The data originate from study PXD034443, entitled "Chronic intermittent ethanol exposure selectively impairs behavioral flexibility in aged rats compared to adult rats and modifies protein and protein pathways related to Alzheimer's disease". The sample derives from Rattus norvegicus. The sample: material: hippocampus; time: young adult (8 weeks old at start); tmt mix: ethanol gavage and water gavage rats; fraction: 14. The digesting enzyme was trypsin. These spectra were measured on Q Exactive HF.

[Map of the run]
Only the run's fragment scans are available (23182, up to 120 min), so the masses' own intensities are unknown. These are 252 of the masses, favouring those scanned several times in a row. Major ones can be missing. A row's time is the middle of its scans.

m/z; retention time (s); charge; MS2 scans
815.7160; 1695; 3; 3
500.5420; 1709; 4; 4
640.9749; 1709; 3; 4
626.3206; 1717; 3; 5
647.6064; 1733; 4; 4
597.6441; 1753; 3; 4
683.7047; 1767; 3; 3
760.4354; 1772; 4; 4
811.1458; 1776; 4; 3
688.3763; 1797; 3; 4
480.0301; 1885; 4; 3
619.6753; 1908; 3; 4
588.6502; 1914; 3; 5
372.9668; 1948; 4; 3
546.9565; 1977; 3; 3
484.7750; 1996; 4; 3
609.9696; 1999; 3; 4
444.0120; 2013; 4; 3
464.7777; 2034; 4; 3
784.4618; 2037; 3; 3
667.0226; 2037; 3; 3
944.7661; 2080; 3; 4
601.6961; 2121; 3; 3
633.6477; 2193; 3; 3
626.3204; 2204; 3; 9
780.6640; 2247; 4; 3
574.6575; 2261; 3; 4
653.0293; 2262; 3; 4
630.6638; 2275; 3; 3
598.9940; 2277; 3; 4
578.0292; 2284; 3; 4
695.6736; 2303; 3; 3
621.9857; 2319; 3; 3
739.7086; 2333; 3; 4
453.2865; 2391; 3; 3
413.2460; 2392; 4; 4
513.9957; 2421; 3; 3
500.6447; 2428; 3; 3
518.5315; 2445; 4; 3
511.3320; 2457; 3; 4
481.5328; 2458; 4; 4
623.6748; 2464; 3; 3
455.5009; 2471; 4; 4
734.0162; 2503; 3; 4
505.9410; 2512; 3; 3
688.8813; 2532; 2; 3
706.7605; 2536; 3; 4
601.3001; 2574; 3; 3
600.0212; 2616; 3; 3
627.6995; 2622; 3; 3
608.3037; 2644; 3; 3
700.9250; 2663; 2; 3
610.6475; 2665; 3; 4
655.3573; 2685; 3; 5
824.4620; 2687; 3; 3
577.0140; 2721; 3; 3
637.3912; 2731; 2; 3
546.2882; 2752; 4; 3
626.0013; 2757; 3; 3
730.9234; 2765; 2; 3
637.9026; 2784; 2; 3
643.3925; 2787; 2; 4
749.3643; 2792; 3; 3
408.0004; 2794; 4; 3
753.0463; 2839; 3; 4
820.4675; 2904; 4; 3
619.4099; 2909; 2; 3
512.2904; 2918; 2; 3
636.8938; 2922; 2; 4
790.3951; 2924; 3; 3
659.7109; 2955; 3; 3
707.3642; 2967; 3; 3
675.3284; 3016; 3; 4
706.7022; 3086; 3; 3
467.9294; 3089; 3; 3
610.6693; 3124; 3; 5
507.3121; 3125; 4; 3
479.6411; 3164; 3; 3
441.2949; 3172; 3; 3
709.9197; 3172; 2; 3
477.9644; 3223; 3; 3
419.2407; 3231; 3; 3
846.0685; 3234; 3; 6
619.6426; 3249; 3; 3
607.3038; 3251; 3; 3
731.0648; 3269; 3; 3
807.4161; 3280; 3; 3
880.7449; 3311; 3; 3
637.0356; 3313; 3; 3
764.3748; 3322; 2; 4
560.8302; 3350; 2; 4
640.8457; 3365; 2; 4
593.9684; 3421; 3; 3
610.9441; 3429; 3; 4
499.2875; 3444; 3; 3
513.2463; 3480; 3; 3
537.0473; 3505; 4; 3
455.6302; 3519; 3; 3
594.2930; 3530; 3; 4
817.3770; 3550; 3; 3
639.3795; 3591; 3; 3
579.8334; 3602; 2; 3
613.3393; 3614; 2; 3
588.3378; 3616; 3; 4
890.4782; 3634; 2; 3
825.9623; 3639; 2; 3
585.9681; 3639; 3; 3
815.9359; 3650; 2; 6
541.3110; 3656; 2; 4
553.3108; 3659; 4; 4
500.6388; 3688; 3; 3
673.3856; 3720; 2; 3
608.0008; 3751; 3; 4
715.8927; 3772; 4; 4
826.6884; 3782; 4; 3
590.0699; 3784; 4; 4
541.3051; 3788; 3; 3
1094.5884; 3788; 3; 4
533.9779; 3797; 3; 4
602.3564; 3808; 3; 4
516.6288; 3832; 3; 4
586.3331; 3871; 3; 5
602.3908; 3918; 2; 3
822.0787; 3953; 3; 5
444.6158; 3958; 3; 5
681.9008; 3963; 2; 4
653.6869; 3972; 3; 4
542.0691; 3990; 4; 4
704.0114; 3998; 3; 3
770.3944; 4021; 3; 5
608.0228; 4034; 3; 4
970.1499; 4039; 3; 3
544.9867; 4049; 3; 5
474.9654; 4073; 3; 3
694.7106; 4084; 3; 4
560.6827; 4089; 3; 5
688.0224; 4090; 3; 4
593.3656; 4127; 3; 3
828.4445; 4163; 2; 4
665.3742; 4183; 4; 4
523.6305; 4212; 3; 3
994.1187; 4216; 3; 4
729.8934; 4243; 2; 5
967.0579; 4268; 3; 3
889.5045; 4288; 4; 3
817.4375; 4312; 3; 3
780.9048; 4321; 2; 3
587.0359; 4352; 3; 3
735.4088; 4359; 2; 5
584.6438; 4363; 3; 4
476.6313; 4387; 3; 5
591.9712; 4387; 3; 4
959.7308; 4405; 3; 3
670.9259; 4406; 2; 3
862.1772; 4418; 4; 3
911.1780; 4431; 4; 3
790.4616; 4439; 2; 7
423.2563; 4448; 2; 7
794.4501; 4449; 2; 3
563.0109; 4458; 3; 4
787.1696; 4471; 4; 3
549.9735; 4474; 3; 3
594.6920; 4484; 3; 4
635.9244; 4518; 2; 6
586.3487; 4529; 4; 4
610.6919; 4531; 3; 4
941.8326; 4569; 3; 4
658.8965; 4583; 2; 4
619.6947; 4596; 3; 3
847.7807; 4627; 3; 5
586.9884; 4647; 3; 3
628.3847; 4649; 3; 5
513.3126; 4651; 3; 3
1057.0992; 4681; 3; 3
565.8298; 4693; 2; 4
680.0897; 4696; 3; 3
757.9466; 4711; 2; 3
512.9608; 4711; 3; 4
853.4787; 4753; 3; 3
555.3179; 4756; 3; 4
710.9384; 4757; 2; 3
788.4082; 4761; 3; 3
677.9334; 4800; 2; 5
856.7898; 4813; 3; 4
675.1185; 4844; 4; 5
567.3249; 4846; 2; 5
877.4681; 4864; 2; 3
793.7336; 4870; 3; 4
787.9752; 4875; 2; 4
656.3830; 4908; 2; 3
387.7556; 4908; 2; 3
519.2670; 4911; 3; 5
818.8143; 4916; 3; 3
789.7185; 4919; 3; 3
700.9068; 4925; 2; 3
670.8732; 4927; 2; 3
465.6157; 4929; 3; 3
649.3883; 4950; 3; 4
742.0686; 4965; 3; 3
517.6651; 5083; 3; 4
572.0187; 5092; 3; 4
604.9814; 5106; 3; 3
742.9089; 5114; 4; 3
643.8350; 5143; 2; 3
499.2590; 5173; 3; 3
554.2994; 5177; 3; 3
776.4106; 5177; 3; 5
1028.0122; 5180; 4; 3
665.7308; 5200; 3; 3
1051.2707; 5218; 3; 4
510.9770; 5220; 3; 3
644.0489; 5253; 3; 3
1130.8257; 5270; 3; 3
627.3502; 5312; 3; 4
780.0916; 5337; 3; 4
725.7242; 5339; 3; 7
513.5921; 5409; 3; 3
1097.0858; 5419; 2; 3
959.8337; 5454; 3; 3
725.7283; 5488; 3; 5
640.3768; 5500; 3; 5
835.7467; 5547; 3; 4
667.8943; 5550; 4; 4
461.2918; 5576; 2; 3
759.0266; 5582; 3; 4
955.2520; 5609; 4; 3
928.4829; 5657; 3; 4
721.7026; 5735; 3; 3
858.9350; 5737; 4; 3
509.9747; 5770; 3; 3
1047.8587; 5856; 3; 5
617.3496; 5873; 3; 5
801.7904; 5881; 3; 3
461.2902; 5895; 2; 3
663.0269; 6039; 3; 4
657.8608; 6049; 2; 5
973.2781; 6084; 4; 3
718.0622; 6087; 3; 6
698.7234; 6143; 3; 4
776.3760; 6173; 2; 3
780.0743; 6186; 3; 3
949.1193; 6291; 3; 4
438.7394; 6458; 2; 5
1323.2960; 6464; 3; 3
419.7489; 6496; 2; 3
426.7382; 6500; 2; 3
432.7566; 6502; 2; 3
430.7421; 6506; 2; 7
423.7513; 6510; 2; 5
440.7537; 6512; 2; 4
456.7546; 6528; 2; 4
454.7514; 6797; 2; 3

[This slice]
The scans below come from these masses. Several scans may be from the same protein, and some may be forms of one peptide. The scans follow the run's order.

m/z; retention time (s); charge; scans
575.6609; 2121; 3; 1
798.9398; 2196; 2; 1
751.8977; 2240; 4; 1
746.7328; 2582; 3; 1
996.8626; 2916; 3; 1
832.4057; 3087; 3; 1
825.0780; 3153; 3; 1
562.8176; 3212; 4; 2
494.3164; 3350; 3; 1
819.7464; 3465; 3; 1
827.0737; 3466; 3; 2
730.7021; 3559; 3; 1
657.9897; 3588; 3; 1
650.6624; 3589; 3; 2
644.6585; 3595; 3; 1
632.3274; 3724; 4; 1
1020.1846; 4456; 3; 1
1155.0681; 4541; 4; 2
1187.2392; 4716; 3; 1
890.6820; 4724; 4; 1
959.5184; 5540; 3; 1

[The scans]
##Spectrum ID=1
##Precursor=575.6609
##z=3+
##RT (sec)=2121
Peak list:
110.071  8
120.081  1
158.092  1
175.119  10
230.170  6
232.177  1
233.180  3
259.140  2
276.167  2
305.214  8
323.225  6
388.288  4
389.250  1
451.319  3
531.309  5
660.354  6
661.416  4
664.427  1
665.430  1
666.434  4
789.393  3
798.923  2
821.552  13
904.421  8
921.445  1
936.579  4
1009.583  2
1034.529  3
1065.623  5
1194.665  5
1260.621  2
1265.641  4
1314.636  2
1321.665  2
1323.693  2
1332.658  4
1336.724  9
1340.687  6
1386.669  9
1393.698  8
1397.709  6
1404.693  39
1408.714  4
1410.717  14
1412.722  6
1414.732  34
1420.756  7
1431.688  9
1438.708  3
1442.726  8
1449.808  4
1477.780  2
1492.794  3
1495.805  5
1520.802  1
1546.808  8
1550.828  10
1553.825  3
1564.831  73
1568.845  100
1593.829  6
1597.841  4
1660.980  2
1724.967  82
Explained peaks:
ion	m/z
y1-NH3+	158.09
y1+	175.12
y2-NH3+	259.14
y2+	276.17
intact tag	305.21
y3+	389.25
b2+	531.31
b3+	660.35
b4+	789.39
y4+	821.55
b5+	904.42
y5+	936.58
y6+	1065.62
y7+	1194.67
b6+	1336.72
b7+	1449.81
parent+	1724.97
Putative peptide: (+304.21)-PEEEDK(+304.21)LTR, strong

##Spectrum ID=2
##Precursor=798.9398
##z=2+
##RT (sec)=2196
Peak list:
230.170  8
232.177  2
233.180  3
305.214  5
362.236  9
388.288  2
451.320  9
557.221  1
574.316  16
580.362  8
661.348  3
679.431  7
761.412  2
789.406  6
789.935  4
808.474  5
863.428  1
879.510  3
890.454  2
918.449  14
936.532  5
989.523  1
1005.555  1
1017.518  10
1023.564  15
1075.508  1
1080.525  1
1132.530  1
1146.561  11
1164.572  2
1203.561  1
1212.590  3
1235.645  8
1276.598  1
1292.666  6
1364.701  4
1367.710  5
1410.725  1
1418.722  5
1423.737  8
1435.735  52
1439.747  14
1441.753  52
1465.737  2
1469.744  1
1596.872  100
Explained peaks:
ion	m/z
intact tag	305.21
b1+	362.24
y1+	451.32
int(PDSGAE)	557.22
b3+	574.32
y2+	580.36
b4+	661.35
y3+	679.43
a6+	761.41
b6+	789.41
parent-H2O++	789.94
y4+	808.47
y5+	879.51
a7+	890.45
b7+	918.45
y6+	936.53
a8+	989.52
y7-H2O+	1005.56
b8+	1017.52
y7+	1023.56
b9+	1146.56
y9+	1235.65
parent+	1596.87
Putative peptide: (+304.21)-GPDSGAEVEK(+304.21), very strong

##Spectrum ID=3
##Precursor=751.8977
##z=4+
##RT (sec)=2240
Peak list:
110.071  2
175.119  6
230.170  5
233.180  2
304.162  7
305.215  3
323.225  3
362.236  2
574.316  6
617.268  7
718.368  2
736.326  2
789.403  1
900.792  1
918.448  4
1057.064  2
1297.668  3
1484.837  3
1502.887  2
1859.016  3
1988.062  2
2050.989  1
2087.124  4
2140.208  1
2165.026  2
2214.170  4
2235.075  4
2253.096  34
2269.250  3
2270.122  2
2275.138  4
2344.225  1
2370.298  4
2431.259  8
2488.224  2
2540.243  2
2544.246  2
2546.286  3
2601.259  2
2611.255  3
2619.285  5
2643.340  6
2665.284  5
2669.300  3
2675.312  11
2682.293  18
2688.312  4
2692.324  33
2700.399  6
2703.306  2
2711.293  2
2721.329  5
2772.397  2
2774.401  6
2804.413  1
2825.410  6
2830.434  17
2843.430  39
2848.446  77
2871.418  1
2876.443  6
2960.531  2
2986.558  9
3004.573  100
Compared with scan 2, the neutral mass is about 1407.70 Da heavier. Shared peaks include that scan's b1+, b3+, b6+ and b7+. Moved by the same mass: that scan's y1+ to 1859.02 (y9+ here), y2+ to 1988.06 (y10+ here), y3+ to 2087.12 (y11+ here), y6+ to 2344.23 (y14+ here), y7+ to 2431.26 (y15+ here).
Explained peaks:
ion	m/z
y1+	175.12
y2+	304.16
intact tag	305.22
b1+	362.24
b3+	574.32
y4-H2O+	617.27
b5+	718.37
y5+	736.33
b6+	789.40
b7+	918.45
y7+	1297.67
y9+	1859.02
y10+	1988.06
y11+	2087.12
b12+	2140.21
b13+	2269.25
y14+	2344.23
b14+	2370.30
y15+	2431.26
y16+	2546.29
y17+	2643.34
b17+	2830.43
parent+	3004.57
Putative peptide: (+304.21)-GPDSGAEVEK(+304.21)EK(+304.21)ETW(+15.99)EER, moderate

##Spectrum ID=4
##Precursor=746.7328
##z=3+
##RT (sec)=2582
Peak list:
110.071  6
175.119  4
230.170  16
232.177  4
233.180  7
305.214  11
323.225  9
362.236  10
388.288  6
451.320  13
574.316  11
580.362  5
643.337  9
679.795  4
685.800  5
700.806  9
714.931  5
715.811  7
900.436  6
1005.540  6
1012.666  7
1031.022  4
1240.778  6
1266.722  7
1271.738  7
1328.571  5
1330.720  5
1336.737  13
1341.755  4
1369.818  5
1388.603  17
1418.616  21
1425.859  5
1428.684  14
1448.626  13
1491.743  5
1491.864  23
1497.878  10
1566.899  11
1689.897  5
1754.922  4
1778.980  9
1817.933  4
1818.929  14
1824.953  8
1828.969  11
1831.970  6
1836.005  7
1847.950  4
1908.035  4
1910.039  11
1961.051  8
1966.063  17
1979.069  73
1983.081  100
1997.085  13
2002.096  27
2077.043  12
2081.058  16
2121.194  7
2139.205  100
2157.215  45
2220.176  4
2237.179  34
Compared with scan 2, the neutral mass is about 641.31 Da heavier. Shared peaks include scan 2's b1+, b3+, y1+ and y2+.
Explained peaks:
ion	m/z
intact tag	305.21
b1+	362.24
y1+	451.32
b3+	574.32
y2+	580.36
b4-H3PO4+	643.34
b7-H3PO4+	900.44
y3+	1012.67
y5+	1240.78
y6+	1369.82
y8+	1497.88
y9-H3PO4+	1566.90
b11-H3PO4+	1689.90
y11-H3PO4+	1778.98
Putative peptide: (+304.21)-GPDS(+79.97)GAEVEK(+304.21)EK(+304.21), strong

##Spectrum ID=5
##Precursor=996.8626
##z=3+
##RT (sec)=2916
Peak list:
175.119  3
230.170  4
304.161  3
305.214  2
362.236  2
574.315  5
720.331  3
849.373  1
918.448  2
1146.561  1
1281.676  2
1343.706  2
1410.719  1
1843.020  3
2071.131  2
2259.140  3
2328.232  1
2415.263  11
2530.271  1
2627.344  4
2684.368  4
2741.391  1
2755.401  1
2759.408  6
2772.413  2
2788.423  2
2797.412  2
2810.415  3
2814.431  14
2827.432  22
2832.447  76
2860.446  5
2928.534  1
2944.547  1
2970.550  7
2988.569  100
Against scan 2, this peptide measures about 1391.70 Da heavier. The peaks in common include scan 2's b1+, b3+, b7+ and b9+. Moved by the same mass: that scan's y1+ to 1843.02 (y9+ here), y3+ to 2071.13 (y11+ here), y6+ to 2328.23 (y14+ here), y7+ to 2415.26 (y15+ here), y9+ to 2627.34 (y17+ here).
Explained peaks:
ion	m/z
y1+	175.12
y2+	304.16
intact tag	305.21
b1+	362.24
b3+	574.32
y5+	720.33
y6+	849.37
b7+	918.45
b9+	1146.56
y7+	1281.68
y8+	1410.72
y9+	1843.02
y11+	2071.13
y14+	2328.23
y15+	2415.26
y16+	2530.27
y17+	2627.34
b17-NH3+	2797.41
parent+	2988.57
Putative peptide: (+304.21)-GPDSGAEVEK(+304.21)EK(+304.21)ETWEER, very strong

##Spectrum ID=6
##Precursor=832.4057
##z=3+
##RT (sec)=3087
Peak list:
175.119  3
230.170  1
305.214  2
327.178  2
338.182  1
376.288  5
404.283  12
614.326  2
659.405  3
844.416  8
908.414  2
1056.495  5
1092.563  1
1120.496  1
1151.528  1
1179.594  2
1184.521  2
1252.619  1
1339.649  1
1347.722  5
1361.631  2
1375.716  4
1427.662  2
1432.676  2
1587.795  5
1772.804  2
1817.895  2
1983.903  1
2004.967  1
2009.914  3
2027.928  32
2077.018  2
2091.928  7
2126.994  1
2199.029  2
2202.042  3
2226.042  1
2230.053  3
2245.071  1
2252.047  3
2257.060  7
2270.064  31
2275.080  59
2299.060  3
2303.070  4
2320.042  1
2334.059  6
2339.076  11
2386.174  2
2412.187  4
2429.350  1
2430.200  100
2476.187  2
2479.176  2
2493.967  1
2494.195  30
Explained peaks:
ion	m/z
y1+	175.12
intact tag	305.21
a1+	376.29
b1+	404.28
y6-CH4SO+	614.33
b4+	659.41
y8-CH4SO+	844.42
y8+	908.41
y10-CH4SO+	1056.50
b8+	1092.56
y10+	1120.50
b9+	1179.59
y12-CH4SO+	1252.62
y13-CH4SO+	1339.65
a11+	1347.72
b11+	1375.72
b13+	1587.80
y17-CH4SO+	1772.80
b15+	1817.90
y20-CH4SO+	2027.93
b18+	2077.02
y20+	2091.93
b20-H2O+	2303.07
Putative peptide: (+304.21)-VPSAPGQESPVPDTESTAPM(+15.99)R plus a sodium ion in place of a proton (+21.982 Da), site not determined, weak

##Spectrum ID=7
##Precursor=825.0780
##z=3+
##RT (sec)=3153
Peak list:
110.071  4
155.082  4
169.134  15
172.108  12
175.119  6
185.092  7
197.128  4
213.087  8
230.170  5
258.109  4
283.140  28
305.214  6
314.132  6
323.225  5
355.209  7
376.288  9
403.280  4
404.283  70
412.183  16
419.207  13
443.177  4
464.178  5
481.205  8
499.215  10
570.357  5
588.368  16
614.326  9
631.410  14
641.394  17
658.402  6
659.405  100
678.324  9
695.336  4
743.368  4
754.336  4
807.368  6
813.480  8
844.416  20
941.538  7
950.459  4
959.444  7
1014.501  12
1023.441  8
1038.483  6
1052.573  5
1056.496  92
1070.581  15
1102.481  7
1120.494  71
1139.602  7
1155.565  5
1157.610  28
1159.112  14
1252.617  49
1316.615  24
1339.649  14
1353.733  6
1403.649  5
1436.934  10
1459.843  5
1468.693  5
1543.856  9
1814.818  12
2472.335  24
Explained peaks:
ion	m/z
int(PG)	155.08
int(PV-CO)	169.13
y1+	175.12
int(PS)	185.09
int(PV)	197.13
int(PD)	213.09
int(QE)	258.11
int(PGQ)	283.14
intact tag	305.21
int(ESP)	314.13
y3-CH4SO+	355.21
a1+	376.29
b1+	404.28
int(PGQE)	412.18
y3+	419.21
int(PDTE)	443.18
int(PGQES)	499.22
b3-H2O+	570.36
b3+	588.37
y6-CH4SO+	614.33
a4+	631.41
b4-H2O+	641.39
b4+	659.41
y6+	678.32
y7-CH4SO+	743.37
y7+	807.37
b6+	813.48
y8-CH4SO+	844.42
b7+	941.54
y9-CH4SO+	959.44
y9+	1023.44
b8-H2O+	1052.57
y10-CH4SO+	1056.50
b8+	1070.58
y10-H2O+	1102.48
y10+	1120.49
b9-H2O+	1139.60
y11-CH4SO+	1155.57
b9+	1157.61
y12-CH4SO+	1252.62
y12+	1316.62
y13-CH4SO+	1339.65
b11+	1353.73
y13+	1403.65
y14-CH4SO+	1468.69
y17+	1814.82
Putative peptide: (+304.21)-VPSAPGQESPVPDTESTAPM(+15.99)R, very strong

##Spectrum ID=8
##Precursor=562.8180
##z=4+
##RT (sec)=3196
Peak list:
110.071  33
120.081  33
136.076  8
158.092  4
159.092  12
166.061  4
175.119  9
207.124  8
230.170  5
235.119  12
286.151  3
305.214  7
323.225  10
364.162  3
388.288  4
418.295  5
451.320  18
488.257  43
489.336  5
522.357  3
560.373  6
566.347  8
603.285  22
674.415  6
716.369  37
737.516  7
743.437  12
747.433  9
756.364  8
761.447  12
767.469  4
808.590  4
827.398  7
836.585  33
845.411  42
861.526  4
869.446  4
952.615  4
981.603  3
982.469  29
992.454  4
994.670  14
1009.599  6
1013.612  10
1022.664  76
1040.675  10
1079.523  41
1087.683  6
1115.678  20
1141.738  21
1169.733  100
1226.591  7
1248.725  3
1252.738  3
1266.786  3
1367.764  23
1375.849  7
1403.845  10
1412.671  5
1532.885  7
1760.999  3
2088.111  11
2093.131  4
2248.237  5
Explained peaks:
ion	m/z
Imm-H	110.07
Imm-F	120.08
y1-NH3+	158.09
Imm-W	159.09
y1+	175.12
int(PH-CO)	207.12
int(PH)	235.12
y3-NH3+	286.15
intact tag	305.21
int(PHE)	364.16
y5+	488.26
y6+	603.29
y7+	716.37
b1+	737.52
a2+	808.59
y8-H2O+	827.40
b2+	836.59
y8+	845.41
y9+	982.47
a3+	994.67
b3+	1022.66
y10+	1079.52
a4+	1141.74
b4+	1169.73
y11+	1226.59
b5+	1266.79
a6+	1375.85
b6+	1403.85
y12+	1412.67
b7+	1532.89
b9+	1761.00
parent+	2248.24
Putative peptide: (+304.21)-K(+304.21)VWFPHELDGQGAR, very strong

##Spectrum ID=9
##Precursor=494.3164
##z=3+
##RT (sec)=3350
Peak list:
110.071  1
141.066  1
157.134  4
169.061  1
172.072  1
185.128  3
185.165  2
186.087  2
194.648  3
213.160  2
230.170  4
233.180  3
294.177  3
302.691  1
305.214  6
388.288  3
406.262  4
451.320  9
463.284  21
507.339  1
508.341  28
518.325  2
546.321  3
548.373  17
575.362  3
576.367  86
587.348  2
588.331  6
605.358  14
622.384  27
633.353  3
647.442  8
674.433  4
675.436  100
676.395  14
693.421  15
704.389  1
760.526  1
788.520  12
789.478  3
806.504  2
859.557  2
Explained peaks:
ion	m/z
int(LA-CO)	157.13
int(NG)	172.07
int(LA)	185.13
int(IV-CO)	185.17
int(AN)	186.09
int(IV)	213.16
intact tag	305.21
b1+	406.26
y1+	451.32
b2+	463.28
y2+	508.34
a3+	548.37
b3+	576.37
y3-NH3+	605.36
y3+	622.38
a4+	647.44
b4+	675.44
y4-NH3+	676.40
y4+	693.42
a5+	760.53
b5+	788.52
y5-NH3+	789.48
y5+	806.50
b6+	859.56
Putative peptide: (+304.21)-TGIVLANGK(+304.21), very strong

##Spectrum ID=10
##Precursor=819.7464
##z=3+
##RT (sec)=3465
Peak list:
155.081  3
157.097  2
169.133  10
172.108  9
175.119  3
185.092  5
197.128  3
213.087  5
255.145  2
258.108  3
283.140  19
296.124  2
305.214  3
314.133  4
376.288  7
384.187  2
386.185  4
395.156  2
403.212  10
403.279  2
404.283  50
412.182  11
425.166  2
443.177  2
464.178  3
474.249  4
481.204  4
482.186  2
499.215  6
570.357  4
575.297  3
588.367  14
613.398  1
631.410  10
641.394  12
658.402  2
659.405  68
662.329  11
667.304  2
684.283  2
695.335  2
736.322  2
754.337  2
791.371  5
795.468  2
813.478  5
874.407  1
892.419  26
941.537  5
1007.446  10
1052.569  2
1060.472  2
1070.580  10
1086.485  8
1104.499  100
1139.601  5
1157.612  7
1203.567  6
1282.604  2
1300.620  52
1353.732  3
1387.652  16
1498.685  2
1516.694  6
Against scan 7, this peptide measures about 15.99 Da lighter. Recurring here: that scan's b3+, b4+, b6+, b7+, b8+, b9+, b11+ and y1+. Shifted by that mass: scan 7's y3+ to 403.21, y6+ to 662.33, y7+ to 791.37, y9+ to 1007.45, y10+ to 1104.50.
Explained peaks:
ion	m/z
int(PG)	155.08
int(PS-CO)	157.10
int(PV-CO)	169.13
y1+	175.12
int(PS)	185.09
int(PV)	197.13
int(PD)	213.09
int(QE)	258.11
int(PGQ)	283.14
int(ESP-H2O)	296.12
intact tag	305.21
int(ESP)	314.13
a1+	376.29
y3-NH3+	386.19
y3+	403.21
b1+	404.28
int(PGQE)	412.18
int(PDTE)	443.18
y4+	474.25
int(PGQES)	499.22
b3-H2O+	570.36
y5+	575.30
b3+	588.37
a4+	631.41
b4-H2O+	641.39
b4+	659.41
y6+	662.33
y7+	791.37
b6-H2O+	795.47
b6+	813.48
y8-H2O+	874.41
y8+	892.42
b7+	941.54
y9+	1007.45
b8-H2O+	1052.57
b8+	1070.58
y10-H2O+	1086.49
y10+	1104.50
b9-H2O+	1139.60
b9+	1157.61
y11+	1203.57
y12-H2O+	1282.60
y12+	1300.62
b11+	1353.73
y13+	1387.65
y14-H2O+	1498.69
y14+	1516.69
Putative peptide: (+304.21)-VPSAPGQESPVPDTESTAPMR, very strong

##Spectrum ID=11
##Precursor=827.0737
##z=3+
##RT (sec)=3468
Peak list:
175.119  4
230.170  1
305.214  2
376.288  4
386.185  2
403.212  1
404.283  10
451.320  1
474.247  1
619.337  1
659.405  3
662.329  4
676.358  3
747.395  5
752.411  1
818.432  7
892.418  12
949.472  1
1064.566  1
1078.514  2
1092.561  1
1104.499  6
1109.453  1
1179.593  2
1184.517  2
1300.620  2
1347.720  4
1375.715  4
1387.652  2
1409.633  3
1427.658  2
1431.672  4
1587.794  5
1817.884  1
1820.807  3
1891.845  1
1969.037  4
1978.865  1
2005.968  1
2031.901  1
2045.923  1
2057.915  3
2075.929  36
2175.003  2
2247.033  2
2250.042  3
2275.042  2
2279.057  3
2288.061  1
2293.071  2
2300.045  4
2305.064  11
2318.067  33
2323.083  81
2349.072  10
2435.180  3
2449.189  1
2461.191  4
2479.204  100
Compared with scan 10, the neutral mass is about 21.98 Da heavier. The peaks in common include scan 10's y1+, y3+, y4+, y6+, y8+, y10+, y12+ and y13+. Shifted by that mass: that scan's b8+ to 1092.56, b9+ to 1179.59, b11+ to 1375.72.
Explained peaks:
ion	m/z
y1+	175.12
intact tag	305.21
a1+	376.29
y3-NH3+	386.19
y3+	403.21
b1+	404.28
y4+	474.25
b4+	659.41
y6+	662.33
y8+	892.42
a8+	1064.57
b8+	1092.56
y10+	1104.50
b9+	1179.59
y12+	1300.62
a11+	1347.72
b11+	1375.72
y13+	1387.65
b13+	1587.79
b15+	1817.88
y17+	1820.81
y18+	1891.85
y19+	1978.87
b17+	2005.97
y20-H2O+	2057.92
y20+	2075.93
b20-NH3+	2288.06
parent+	2479.20
Putative peptide: (+304.21)-VPSAPGQESPVPDTESTAPMR with a sodium ion in place of a proton (+21.982 Da); the site is not settled, strong

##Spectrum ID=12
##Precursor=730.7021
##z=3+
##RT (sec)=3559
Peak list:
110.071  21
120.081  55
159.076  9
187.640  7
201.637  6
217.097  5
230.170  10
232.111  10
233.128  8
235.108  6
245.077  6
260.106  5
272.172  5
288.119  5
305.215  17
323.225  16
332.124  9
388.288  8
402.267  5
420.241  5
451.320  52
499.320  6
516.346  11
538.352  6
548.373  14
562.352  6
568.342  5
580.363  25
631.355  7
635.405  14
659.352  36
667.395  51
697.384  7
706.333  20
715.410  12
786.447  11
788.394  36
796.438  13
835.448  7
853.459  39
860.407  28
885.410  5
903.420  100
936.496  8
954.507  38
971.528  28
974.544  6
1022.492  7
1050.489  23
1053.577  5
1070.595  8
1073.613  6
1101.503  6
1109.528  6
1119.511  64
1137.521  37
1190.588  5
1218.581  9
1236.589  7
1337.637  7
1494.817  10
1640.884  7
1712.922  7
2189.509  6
Explained peaks:
ion	m/z
Imm-F	120.08
int(TG)	159.08
int(FS-H2O)	217.10
int(FS)	235.11
int(ED)	245.08
int(TGE)	288.12
intact tag	305.22
b1+	402.27
y1+	451.32
b2+	499.32
y2-H2O+	562.35
y2+	580.36
a3+	631.36
b3+	659.35
y3+	667.40
b4+	788.39
y4+	796.44
y5-H2O+	835.45
y5+	853.46
b5-H2O+	885.41
b5+	903.42
y6-H2O+	936.50
y6+	954.51
a6+	1022.49
b6+	1050.49
y7+	1053.58
a7+	1109.53
b7-H2O+	1119.51
b7+	1137.52
b8-H2O+	1218.58
b8+	1236.59
b9+	1337.64
Putative peptide: (+304.21)-PPC(+57.02)EDFSVTGESEK(+304.21), very strong

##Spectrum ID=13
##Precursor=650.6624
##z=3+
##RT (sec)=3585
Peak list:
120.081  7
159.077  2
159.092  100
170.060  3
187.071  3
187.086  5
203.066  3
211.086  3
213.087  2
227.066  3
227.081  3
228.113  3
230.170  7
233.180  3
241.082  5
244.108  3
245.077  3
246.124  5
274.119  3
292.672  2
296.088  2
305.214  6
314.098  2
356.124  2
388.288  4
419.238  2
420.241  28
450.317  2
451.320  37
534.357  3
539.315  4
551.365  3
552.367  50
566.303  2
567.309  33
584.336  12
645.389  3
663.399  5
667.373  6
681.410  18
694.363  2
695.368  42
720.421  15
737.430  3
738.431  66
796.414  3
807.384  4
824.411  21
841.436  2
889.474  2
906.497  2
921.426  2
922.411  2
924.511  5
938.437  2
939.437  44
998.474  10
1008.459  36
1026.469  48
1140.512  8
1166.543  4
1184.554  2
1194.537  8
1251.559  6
Explained peaks:
ion	m/z
Imm-F	120.08
int(GE-CO)	159.08
Imm-W	159.09
int(GE)	187.07
int(DS)	203.07
int(ED-H2O)	227.07
int(WG)	244.11
int(ED)	245.08
int(SW-CO)	246.12
int(SW)	274.12
intact tag	305.21
b1+	420.24
y1+	451.32
y2-H2O+	534.36
a2+	539.32
y2+	552.37
b2+	567.31
y3-H2O+	663.40
a3+	667.37
y3+	681.41
b3+	695.37
y4-H2O+	720.42
y4+	738.43
a4+	796.41
b4-NH3+	807.38
b4+	824.41
y5-H2O+	906.50
b5-H2O+	921.43
b5-NH3+	922.41
y5+	924.51
b5+	939.44
a6+	998.47
b6-H2O+	1008.46
b6+	1026.47
b7-H2O+	1194.54
b8-H2O+	1251.56
Putative peptide: (+304.21)-DFQEDSWGETK(+304.21), very strong

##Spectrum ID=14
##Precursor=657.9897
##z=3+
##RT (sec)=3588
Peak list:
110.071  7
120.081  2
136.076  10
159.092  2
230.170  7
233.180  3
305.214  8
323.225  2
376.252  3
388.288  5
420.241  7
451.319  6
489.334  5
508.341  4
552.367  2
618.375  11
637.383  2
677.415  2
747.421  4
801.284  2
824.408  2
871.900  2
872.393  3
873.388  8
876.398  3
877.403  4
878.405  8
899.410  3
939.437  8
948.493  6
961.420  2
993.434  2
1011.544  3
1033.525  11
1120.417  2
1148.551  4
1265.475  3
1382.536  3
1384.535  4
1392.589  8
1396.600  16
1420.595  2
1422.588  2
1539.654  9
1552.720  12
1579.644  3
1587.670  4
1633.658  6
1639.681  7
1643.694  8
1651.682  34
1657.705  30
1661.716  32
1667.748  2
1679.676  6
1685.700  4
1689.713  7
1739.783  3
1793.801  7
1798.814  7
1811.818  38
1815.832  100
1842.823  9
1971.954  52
Explained peaks:
ion	m/z
Imm-F	120.08
Imm-W	159.09
intact tag	305.21
b1+	420.24
y1+	451.32
y2+	552.37
b4+	824.41
b5+	939.44
y6+	1033.53
y7+	1148.55
b9+	1420.60
y10+	1552.72
parent+	1971.95
Putative peptide: (+304.21)-DFQEDSWGETK(+304.21) and a sodium ion in place of a proton (+21.982 Da), position not fixed by the fragments, weak

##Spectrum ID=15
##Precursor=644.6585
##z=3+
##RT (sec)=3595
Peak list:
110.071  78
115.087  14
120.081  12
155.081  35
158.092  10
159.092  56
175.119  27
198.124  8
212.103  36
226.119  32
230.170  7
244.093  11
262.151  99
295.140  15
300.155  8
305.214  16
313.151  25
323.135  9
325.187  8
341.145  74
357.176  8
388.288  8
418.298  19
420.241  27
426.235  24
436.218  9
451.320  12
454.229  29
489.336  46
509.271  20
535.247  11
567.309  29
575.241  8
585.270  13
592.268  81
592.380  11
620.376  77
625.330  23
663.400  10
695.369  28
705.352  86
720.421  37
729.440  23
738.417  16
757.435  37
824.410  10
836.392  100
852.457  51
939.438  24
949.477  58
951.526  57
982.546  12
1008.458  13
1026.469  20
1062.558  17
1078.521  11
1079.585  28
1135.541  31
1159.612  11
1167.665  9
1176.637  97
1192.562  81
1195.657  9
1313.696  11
Explained peaks:
ion	m/z
Imm-F	120.08
Imm-W	159.09
intact tag	305.21
b1+	420.24
y1+	451.32
b2+	567.31
y3+	663.40
b3+	695.37
y4+	720.42
b4+	824.41
b5+	939.44
b6-H2O+	1008.46
b6+	1026.47
Putative peptide: (+304.21)-DFQEDSWGET(-18.01)K(+304.21), very weak; or (+304.21)-DFQEDSWGE(-18.01)TK(+304.21), very weak

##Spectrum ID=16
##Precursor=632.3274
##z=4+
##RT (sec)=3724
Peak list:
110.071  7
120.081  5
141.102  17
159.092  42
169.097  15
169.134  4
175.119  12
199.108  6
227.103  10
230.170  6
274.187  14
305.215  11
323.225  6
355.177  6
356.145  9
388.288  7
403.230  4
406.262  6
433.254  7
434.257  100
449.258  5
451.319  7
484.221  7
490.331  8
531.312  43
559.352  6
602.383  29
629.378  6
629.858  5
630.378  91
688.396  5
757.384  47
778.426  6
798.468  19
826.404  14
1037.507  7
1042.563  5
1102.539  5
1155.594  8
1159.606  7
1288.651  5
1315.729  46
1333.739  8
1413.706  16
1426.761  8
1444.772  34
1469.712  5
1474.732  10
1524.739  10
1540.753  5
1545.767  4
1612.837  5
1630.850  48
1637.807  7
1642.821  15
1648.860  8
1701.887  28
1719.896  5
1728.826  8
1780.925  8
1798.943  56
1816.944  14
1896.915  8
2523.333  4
Explained peaks:
ion	m/z
int(PA-CO)	141.10
Imm-W	159.09
int(PA)	169.10
y1+	175.12
int(PE-CO)	199.11
int(PE)	227.10
y2+	274.19
intact tag	305.22
int(PAW)	355.18
y3+	403.23
a1+	406.26
b1+	434.26
int(PAWE)	484.22
int(GK(+304.21))	490.33
b2+	531.31
a3+	602.38
y8-H3PO4++	629.86
b3+	630.38
y6+	757.38
b5+	798.47
y7-H3PO4+	826.40
y9-H3PO4+	1315.73
y9+	1413.71
y10-H3PO4+	1444.77
y10-H2O+	1524.74
y11-H3PO4+	1630.85
y12-H3PO4+	1701.89
y11+	1728.83
y13-H3PO4+	1798.94
y13+	1896.92
Putative peptide: (+304.21)-EPVPAWEGK(+304.21)S(+79.97)PEQEVR, very strong

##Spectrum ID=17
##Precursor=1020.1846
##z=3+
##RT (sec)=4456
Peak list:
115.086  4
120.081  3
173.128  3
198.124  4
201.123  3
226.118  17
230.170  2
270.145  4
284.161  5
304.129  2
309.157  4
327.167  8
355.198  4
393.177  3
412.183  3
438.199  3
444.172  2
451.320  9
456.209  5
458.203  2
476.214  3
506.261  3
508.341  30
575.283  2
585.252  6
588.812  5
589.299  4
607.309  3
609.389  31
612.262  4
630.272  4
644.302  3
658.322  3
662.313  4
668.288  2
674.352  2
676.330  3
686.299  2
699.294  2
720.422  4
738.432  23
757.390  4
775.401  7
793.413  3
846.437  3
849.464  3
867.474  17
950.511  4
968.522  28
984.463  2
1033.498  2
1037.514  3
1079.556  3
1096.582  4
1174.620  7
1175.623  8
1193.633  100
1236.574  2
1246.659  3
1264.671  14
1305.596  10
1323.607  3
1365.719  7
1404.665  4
Explained peaks:
ion	m/z
Imm-F	120.08
a2+	173.13
int(PQ-CO)	198.12
b2+	201.12
int(PQ)	226.12
b3-H2O+	270.15
int(PQT-H2O)	309.16
int(PQT)	327.17
int(SSFA)	393.18
int(AEDQ)	444.17
y1+	451.32
int(PQTE)	456.21
b5+	506.26
y2+	508.34
int(PQTEE)	585.25
y8-NH3++	588.81
b6-H2O+	589.30
b6+	607.31
y3+	609.39
y10-H2O++	674.35
b7-H2O+	676.33
int(PQTEET)	686.30
y4-H2O+	720.42
y4+	738.43
b8-H2O+	775.40
b8+	793.41
b9-H2O+	846.44
y5-H2O+	849.46
y5+	867.47
y6-H2O+	950.51
y6+	968.52
y7-NH3+	1079.56
y7+	1096.58
y8-H2O+	1175.62
y8+	1193.63
b12+	1236.57
y9-H2O+	1246.66
y9+	1264.67
b13-H2O+	1305.60
b13+	1323.61
y10+	1365.72
b14-H2O+	1404.67
Putative peptide: LSSFATSVAEDQSVASLTAPQTEETGK(+304.21), very strong

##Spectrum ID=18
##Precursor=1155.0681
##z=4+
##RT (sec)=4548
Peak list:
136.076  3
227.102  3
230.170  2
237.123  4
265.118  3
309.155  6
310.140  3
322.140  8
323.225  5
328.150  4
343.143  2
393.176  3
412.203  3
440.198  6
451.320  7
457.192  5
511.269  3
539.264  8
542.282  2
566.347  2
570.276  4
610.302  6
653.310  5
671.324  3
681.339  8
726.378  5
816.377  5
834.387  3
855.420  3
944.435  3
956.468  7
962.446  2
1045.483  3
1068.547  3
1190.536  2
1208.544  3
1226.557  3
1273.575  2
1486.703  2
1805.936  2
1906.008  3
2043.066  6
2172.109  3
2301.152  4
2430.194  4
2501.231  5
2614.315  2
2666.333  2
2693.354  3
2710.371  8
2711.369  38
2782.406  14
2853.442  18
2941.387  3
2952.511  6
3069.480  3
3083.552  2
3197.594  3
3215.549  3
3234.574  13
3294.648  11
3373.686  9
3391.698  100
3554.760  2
Explained peaks:
ion	m/z
Imm-Y	136.08
y1+	451.32
y2+	566.35
y7-NH3++	570.28
y3+	726.38
y4+	855.42
y5+	956.47
y26-H2O+	3069.48
Putative peptide: (+304.21)-TYGAPETELTYPPNMVAAPLAEEEHVSSATSITEC(+57.02)DK(+304.21), weak

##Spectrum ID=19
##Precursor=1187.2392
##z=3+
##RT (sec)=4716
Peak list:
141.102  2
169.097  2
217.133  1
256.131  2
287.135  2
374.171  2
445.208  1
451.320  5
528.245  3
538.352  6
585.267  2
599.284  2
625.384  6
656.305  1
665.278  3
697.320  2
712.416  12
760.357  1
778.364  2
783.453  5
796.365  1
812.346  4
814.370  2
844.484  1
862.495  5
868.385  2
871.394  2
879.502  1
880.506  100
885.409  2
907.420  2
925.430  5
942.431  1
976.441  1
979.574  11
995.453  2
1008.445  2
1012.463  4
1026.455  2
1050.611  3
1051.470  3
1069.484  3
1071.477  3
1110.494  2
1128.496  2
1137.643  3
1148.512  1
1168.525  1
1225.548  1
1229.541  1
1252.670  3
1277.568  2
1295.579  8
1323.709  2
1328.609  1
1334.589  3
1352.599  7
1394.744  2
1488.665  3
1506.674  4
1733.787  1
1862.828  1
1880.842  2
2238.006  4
Explained peaks:
ion	m/z
int(PA-CO)	141.10
int(PA)	169.10
a2+	217.13
int(PAS)	256.13
int(ASQ)	287.14
int(PFE)	374.17
int(PFEA)	445.21
y1+	451.32
int(PGPFE)	528.25
y2+	538.35
int(PGPFEA)	599.28
y3+	625.38
int(PTSTYD)	665.28
b6+	697.32
y4+	712.42
y5+	783.45
b7+	812.35
y6-H2O+	862.50
y6+	880.51
b8-H2O+	907.42
b8+	925.43
y7+	979.57
b9+	1012.46
y8+	1050.61
b10-H2O+	1051.47
b10+	1069.48
y9+	1137.64
y10+	1252.67
b12-H2O+	1277.57
b12+	1295.58
y11+	1323.71
b13-H2O+	1334.59
b13+	1352.60
y12+	1394.74
b15-H2O+	1488.67
b15+	1506.67
Putative peptide: FPTSTYDLSGPEGPGPFEASQAADSAVPASSSK(+304.21), very strong

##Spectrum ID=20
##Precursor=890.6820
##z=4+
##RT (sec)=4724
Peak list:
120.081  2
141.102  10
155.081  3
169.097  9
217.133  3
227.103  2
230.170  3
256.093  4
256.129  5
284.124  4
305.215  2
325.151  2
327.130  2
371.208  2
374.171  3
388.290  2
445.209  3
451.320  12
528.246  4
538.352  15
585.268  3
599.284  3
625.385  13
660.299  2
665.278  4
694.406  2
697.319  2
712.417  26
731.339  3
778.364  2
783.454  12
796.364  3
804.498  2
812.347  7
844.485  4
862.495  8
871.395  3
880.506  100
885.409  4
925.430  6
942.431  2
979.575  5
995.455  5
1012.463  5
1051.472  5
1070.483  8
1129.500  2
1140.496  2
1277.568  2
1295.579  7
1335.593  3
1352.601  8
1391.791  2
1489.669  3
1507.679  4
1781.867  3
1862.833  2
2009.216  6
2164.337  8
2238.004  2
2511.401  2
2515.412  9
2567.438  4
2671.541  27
Same neutral mass as scan 19, in a different charge state and at about the same time. Recurring here: scan 19's b13+, y1+, y2+, y3+, y4+, y5+, y6+ and y7+.
Explained peaks:
ion	m/z
Imm-F	120.08
int(PA-CO)	141.10
int(GP)	155.08
int(PA)	169.10
a2+	217.13
int(PE)	227.10
int(PAS)	256.13
int(GPE)	284.12
intact tag	305.22
int(PFE)	374.17
int(PFEA)	445.21
y1+	451.32
int(PGPFE)	528.25
y2+	538.35
int(PGPFEA)	599.28
y3+	625.39
int(PFEASQ)	660.30
int(PTSTYD)	665.28
y4-H2O+	694.41
b6+	697.32
y4+	712.42
y5+	783.45
b7+	812.35
y6-H2O+	862.50
y6+	880.51
b8+	925.43
y7+	979.58
b9+	1012.46
b10-H2O+	1051.47
b12-H2O+	1277.57
b12+	1295.58
b13+	1352.60
Putative peptide: FPTSTYDLSGPEGPGPFEASQAADSAVPASSSK(+304.21), strong

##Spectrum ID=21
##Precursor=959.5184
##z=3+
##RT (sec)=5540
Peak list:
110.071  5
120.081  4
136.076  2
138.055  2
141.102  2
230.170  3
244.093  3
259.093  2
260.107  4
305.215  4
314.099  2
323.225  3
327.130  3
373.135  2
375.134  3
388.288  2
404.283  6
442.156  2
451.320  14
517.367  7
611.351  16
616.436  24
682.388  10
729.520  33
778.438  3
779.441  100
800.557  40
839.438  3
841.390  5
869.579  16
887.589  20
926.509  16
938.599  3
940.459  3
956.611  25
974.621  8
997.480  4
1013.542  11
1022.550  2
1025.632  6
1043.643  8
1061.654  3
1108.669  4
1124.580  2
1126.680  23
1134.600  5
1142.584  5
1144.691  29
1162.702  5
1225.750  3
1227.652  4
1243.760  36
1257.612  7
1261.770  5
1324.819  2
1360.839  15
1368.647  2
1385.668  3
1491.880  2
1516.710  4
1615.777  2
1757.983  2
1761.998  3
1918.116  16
Explained peaks:
ion	m/z
Imm-F	120.08
int(QD)	244.09
int(MQ)	260.11
intact tag	305.22
int(QDE)	373.14
int(MQD)	375.13
b1+	404.28
y1+	451.32
b2+	517.37
y2+	611.35
b3+	616.44
y3+	682.39
b4+	729.52
y4+	779.44
b5+	800.56
b6-H2O+	869.58
b6+	887.59
y5+	926.51
b7-H2O+	956.61
b7+	974.62
y6+	1013.54
b8-H2O+	1043.64
b8+	1061.65
y7-H2O+	1124.58
y7+	1142.58
b9-H2O+	1144.69
b9+	1162.70
b10-H2O+	1243.76
y8+	1257.61
b10+	1261.77
b11+	1360.84
y9-NH3+	1368.65
y9+	1385.67
b12+	1491.88
y10+	1516.71
y11+	1615.78
Putative peptide: (+304.21)-VLVLASSSTVVMQDESFPAC(+57.02)K(+304.21), very strong

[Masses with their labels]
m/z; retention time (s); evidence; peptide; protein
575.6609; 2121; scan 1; (+304.21)-PEEEDK(+304.21)LTR; Map1a
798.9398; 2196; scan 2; (+304.21)-GPDSGAEVEK(+304.21); Map1a
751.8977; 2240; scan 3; (+304.21)-GPDSGAEVEK(+304.21)EK(+304.21)ETW(+15.99)EER (uncertain); Map1a, if the peptide is right
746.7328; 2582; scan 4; (+304.21)-GPDS(+79.97)GAEVEK(+304.21)EK(+304.21); Map1a
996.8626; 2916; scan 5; (+304.21)-GPDSGAEVEK(+304.21)EK(+304.21)ETWEER; Map1a
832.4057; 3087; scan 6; (+304.21)-VPSAPGQESPVPDTESTAPM(+15.99)R with a sodium ion in place of a proton (+21.982 Da); the site is not settled (only a guess); Map1a, if the peptide is right
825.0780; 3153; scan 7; (+304.21)-VPSAPGQESPVPDTESTAPM(+15.99)R; Map1a
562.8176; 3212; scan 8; (+304.21)-K(+304.21)VWFPHELDGQGAR; Map1a
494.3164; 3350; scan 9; (+304.21)-TGIVLANGK(+304.21); Map1a
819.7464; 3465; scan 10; (+304.21)-VPSAPGQESPVPDTESTAPMR; Map1a
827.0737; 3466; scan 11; (+304.21)-VPSAPGQESPVPDTESTAPMR with a sodium ion in place of a proton (+21.982 Da); the site is not settled; Map1a
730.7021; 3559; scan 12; (+304.21)-PPC(+57.02)EDFSVTGESEK(+304.21); Map1a
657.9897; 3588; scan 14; (+304.21)-DFQEDSWGETK(+304.21) plus a sodium ion in place of a proton (+21.982 Da), site not determined (only a guess); Map1a, if the peptide is right
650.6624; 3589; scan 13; (+304.21)-DFQEDSWGETK(+304.21); Map1a
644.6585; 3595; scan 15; (+304.21)-DFQEDSWGET(-18.01)K(+304.21) (only a guess); Map1a, if the peptide is right
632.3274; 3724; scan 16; (+304.21)-EPVPAWEGK(+304.21)S(+79.97)PEQEVR; Map1a
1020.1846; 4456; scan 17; LSSFATSVAEDQSVASLTAPQTEETGK(+304.21); Map1a
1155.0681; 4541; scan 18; (+304.21)-TYGAPETELTYPPNMVAAPLAEEEHVSSATSITEC(+57.02)DK(+304.21) (uncertain); Map1a, if the peptide is right
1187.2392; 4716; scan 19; FPTSTYDLSGPEGPGPFEASQAADSAVPASSSK(+304.21); Map1a
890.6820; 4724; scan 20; FPTSTYDLSGPEGPGPFEASQAADSAVPASSSK(+304.21); Map1a
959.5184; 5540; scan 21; (+304.21)-VLVLASSSTVVMQDESFPAC(+57.02)K(+304.21); Map1a

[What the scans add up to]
- Scans 1, 2, 4, 5, 7, 8, 9, 10, 11, 12, 13, 16, 17, 19, 20 and 21: 13 peptides of Microtubule-associated protein 1A (Map1a, P34926). These scans cover residues 227-235, 608-625, 766-798, 836-862, 908-921, 1017-1027, 1634-1649, 1672-1685, 1748-1756, 1776-1796 and 2751-2771 of its 2774 residues. Scans 3, 6, 14, 15 and 18 may belong here too.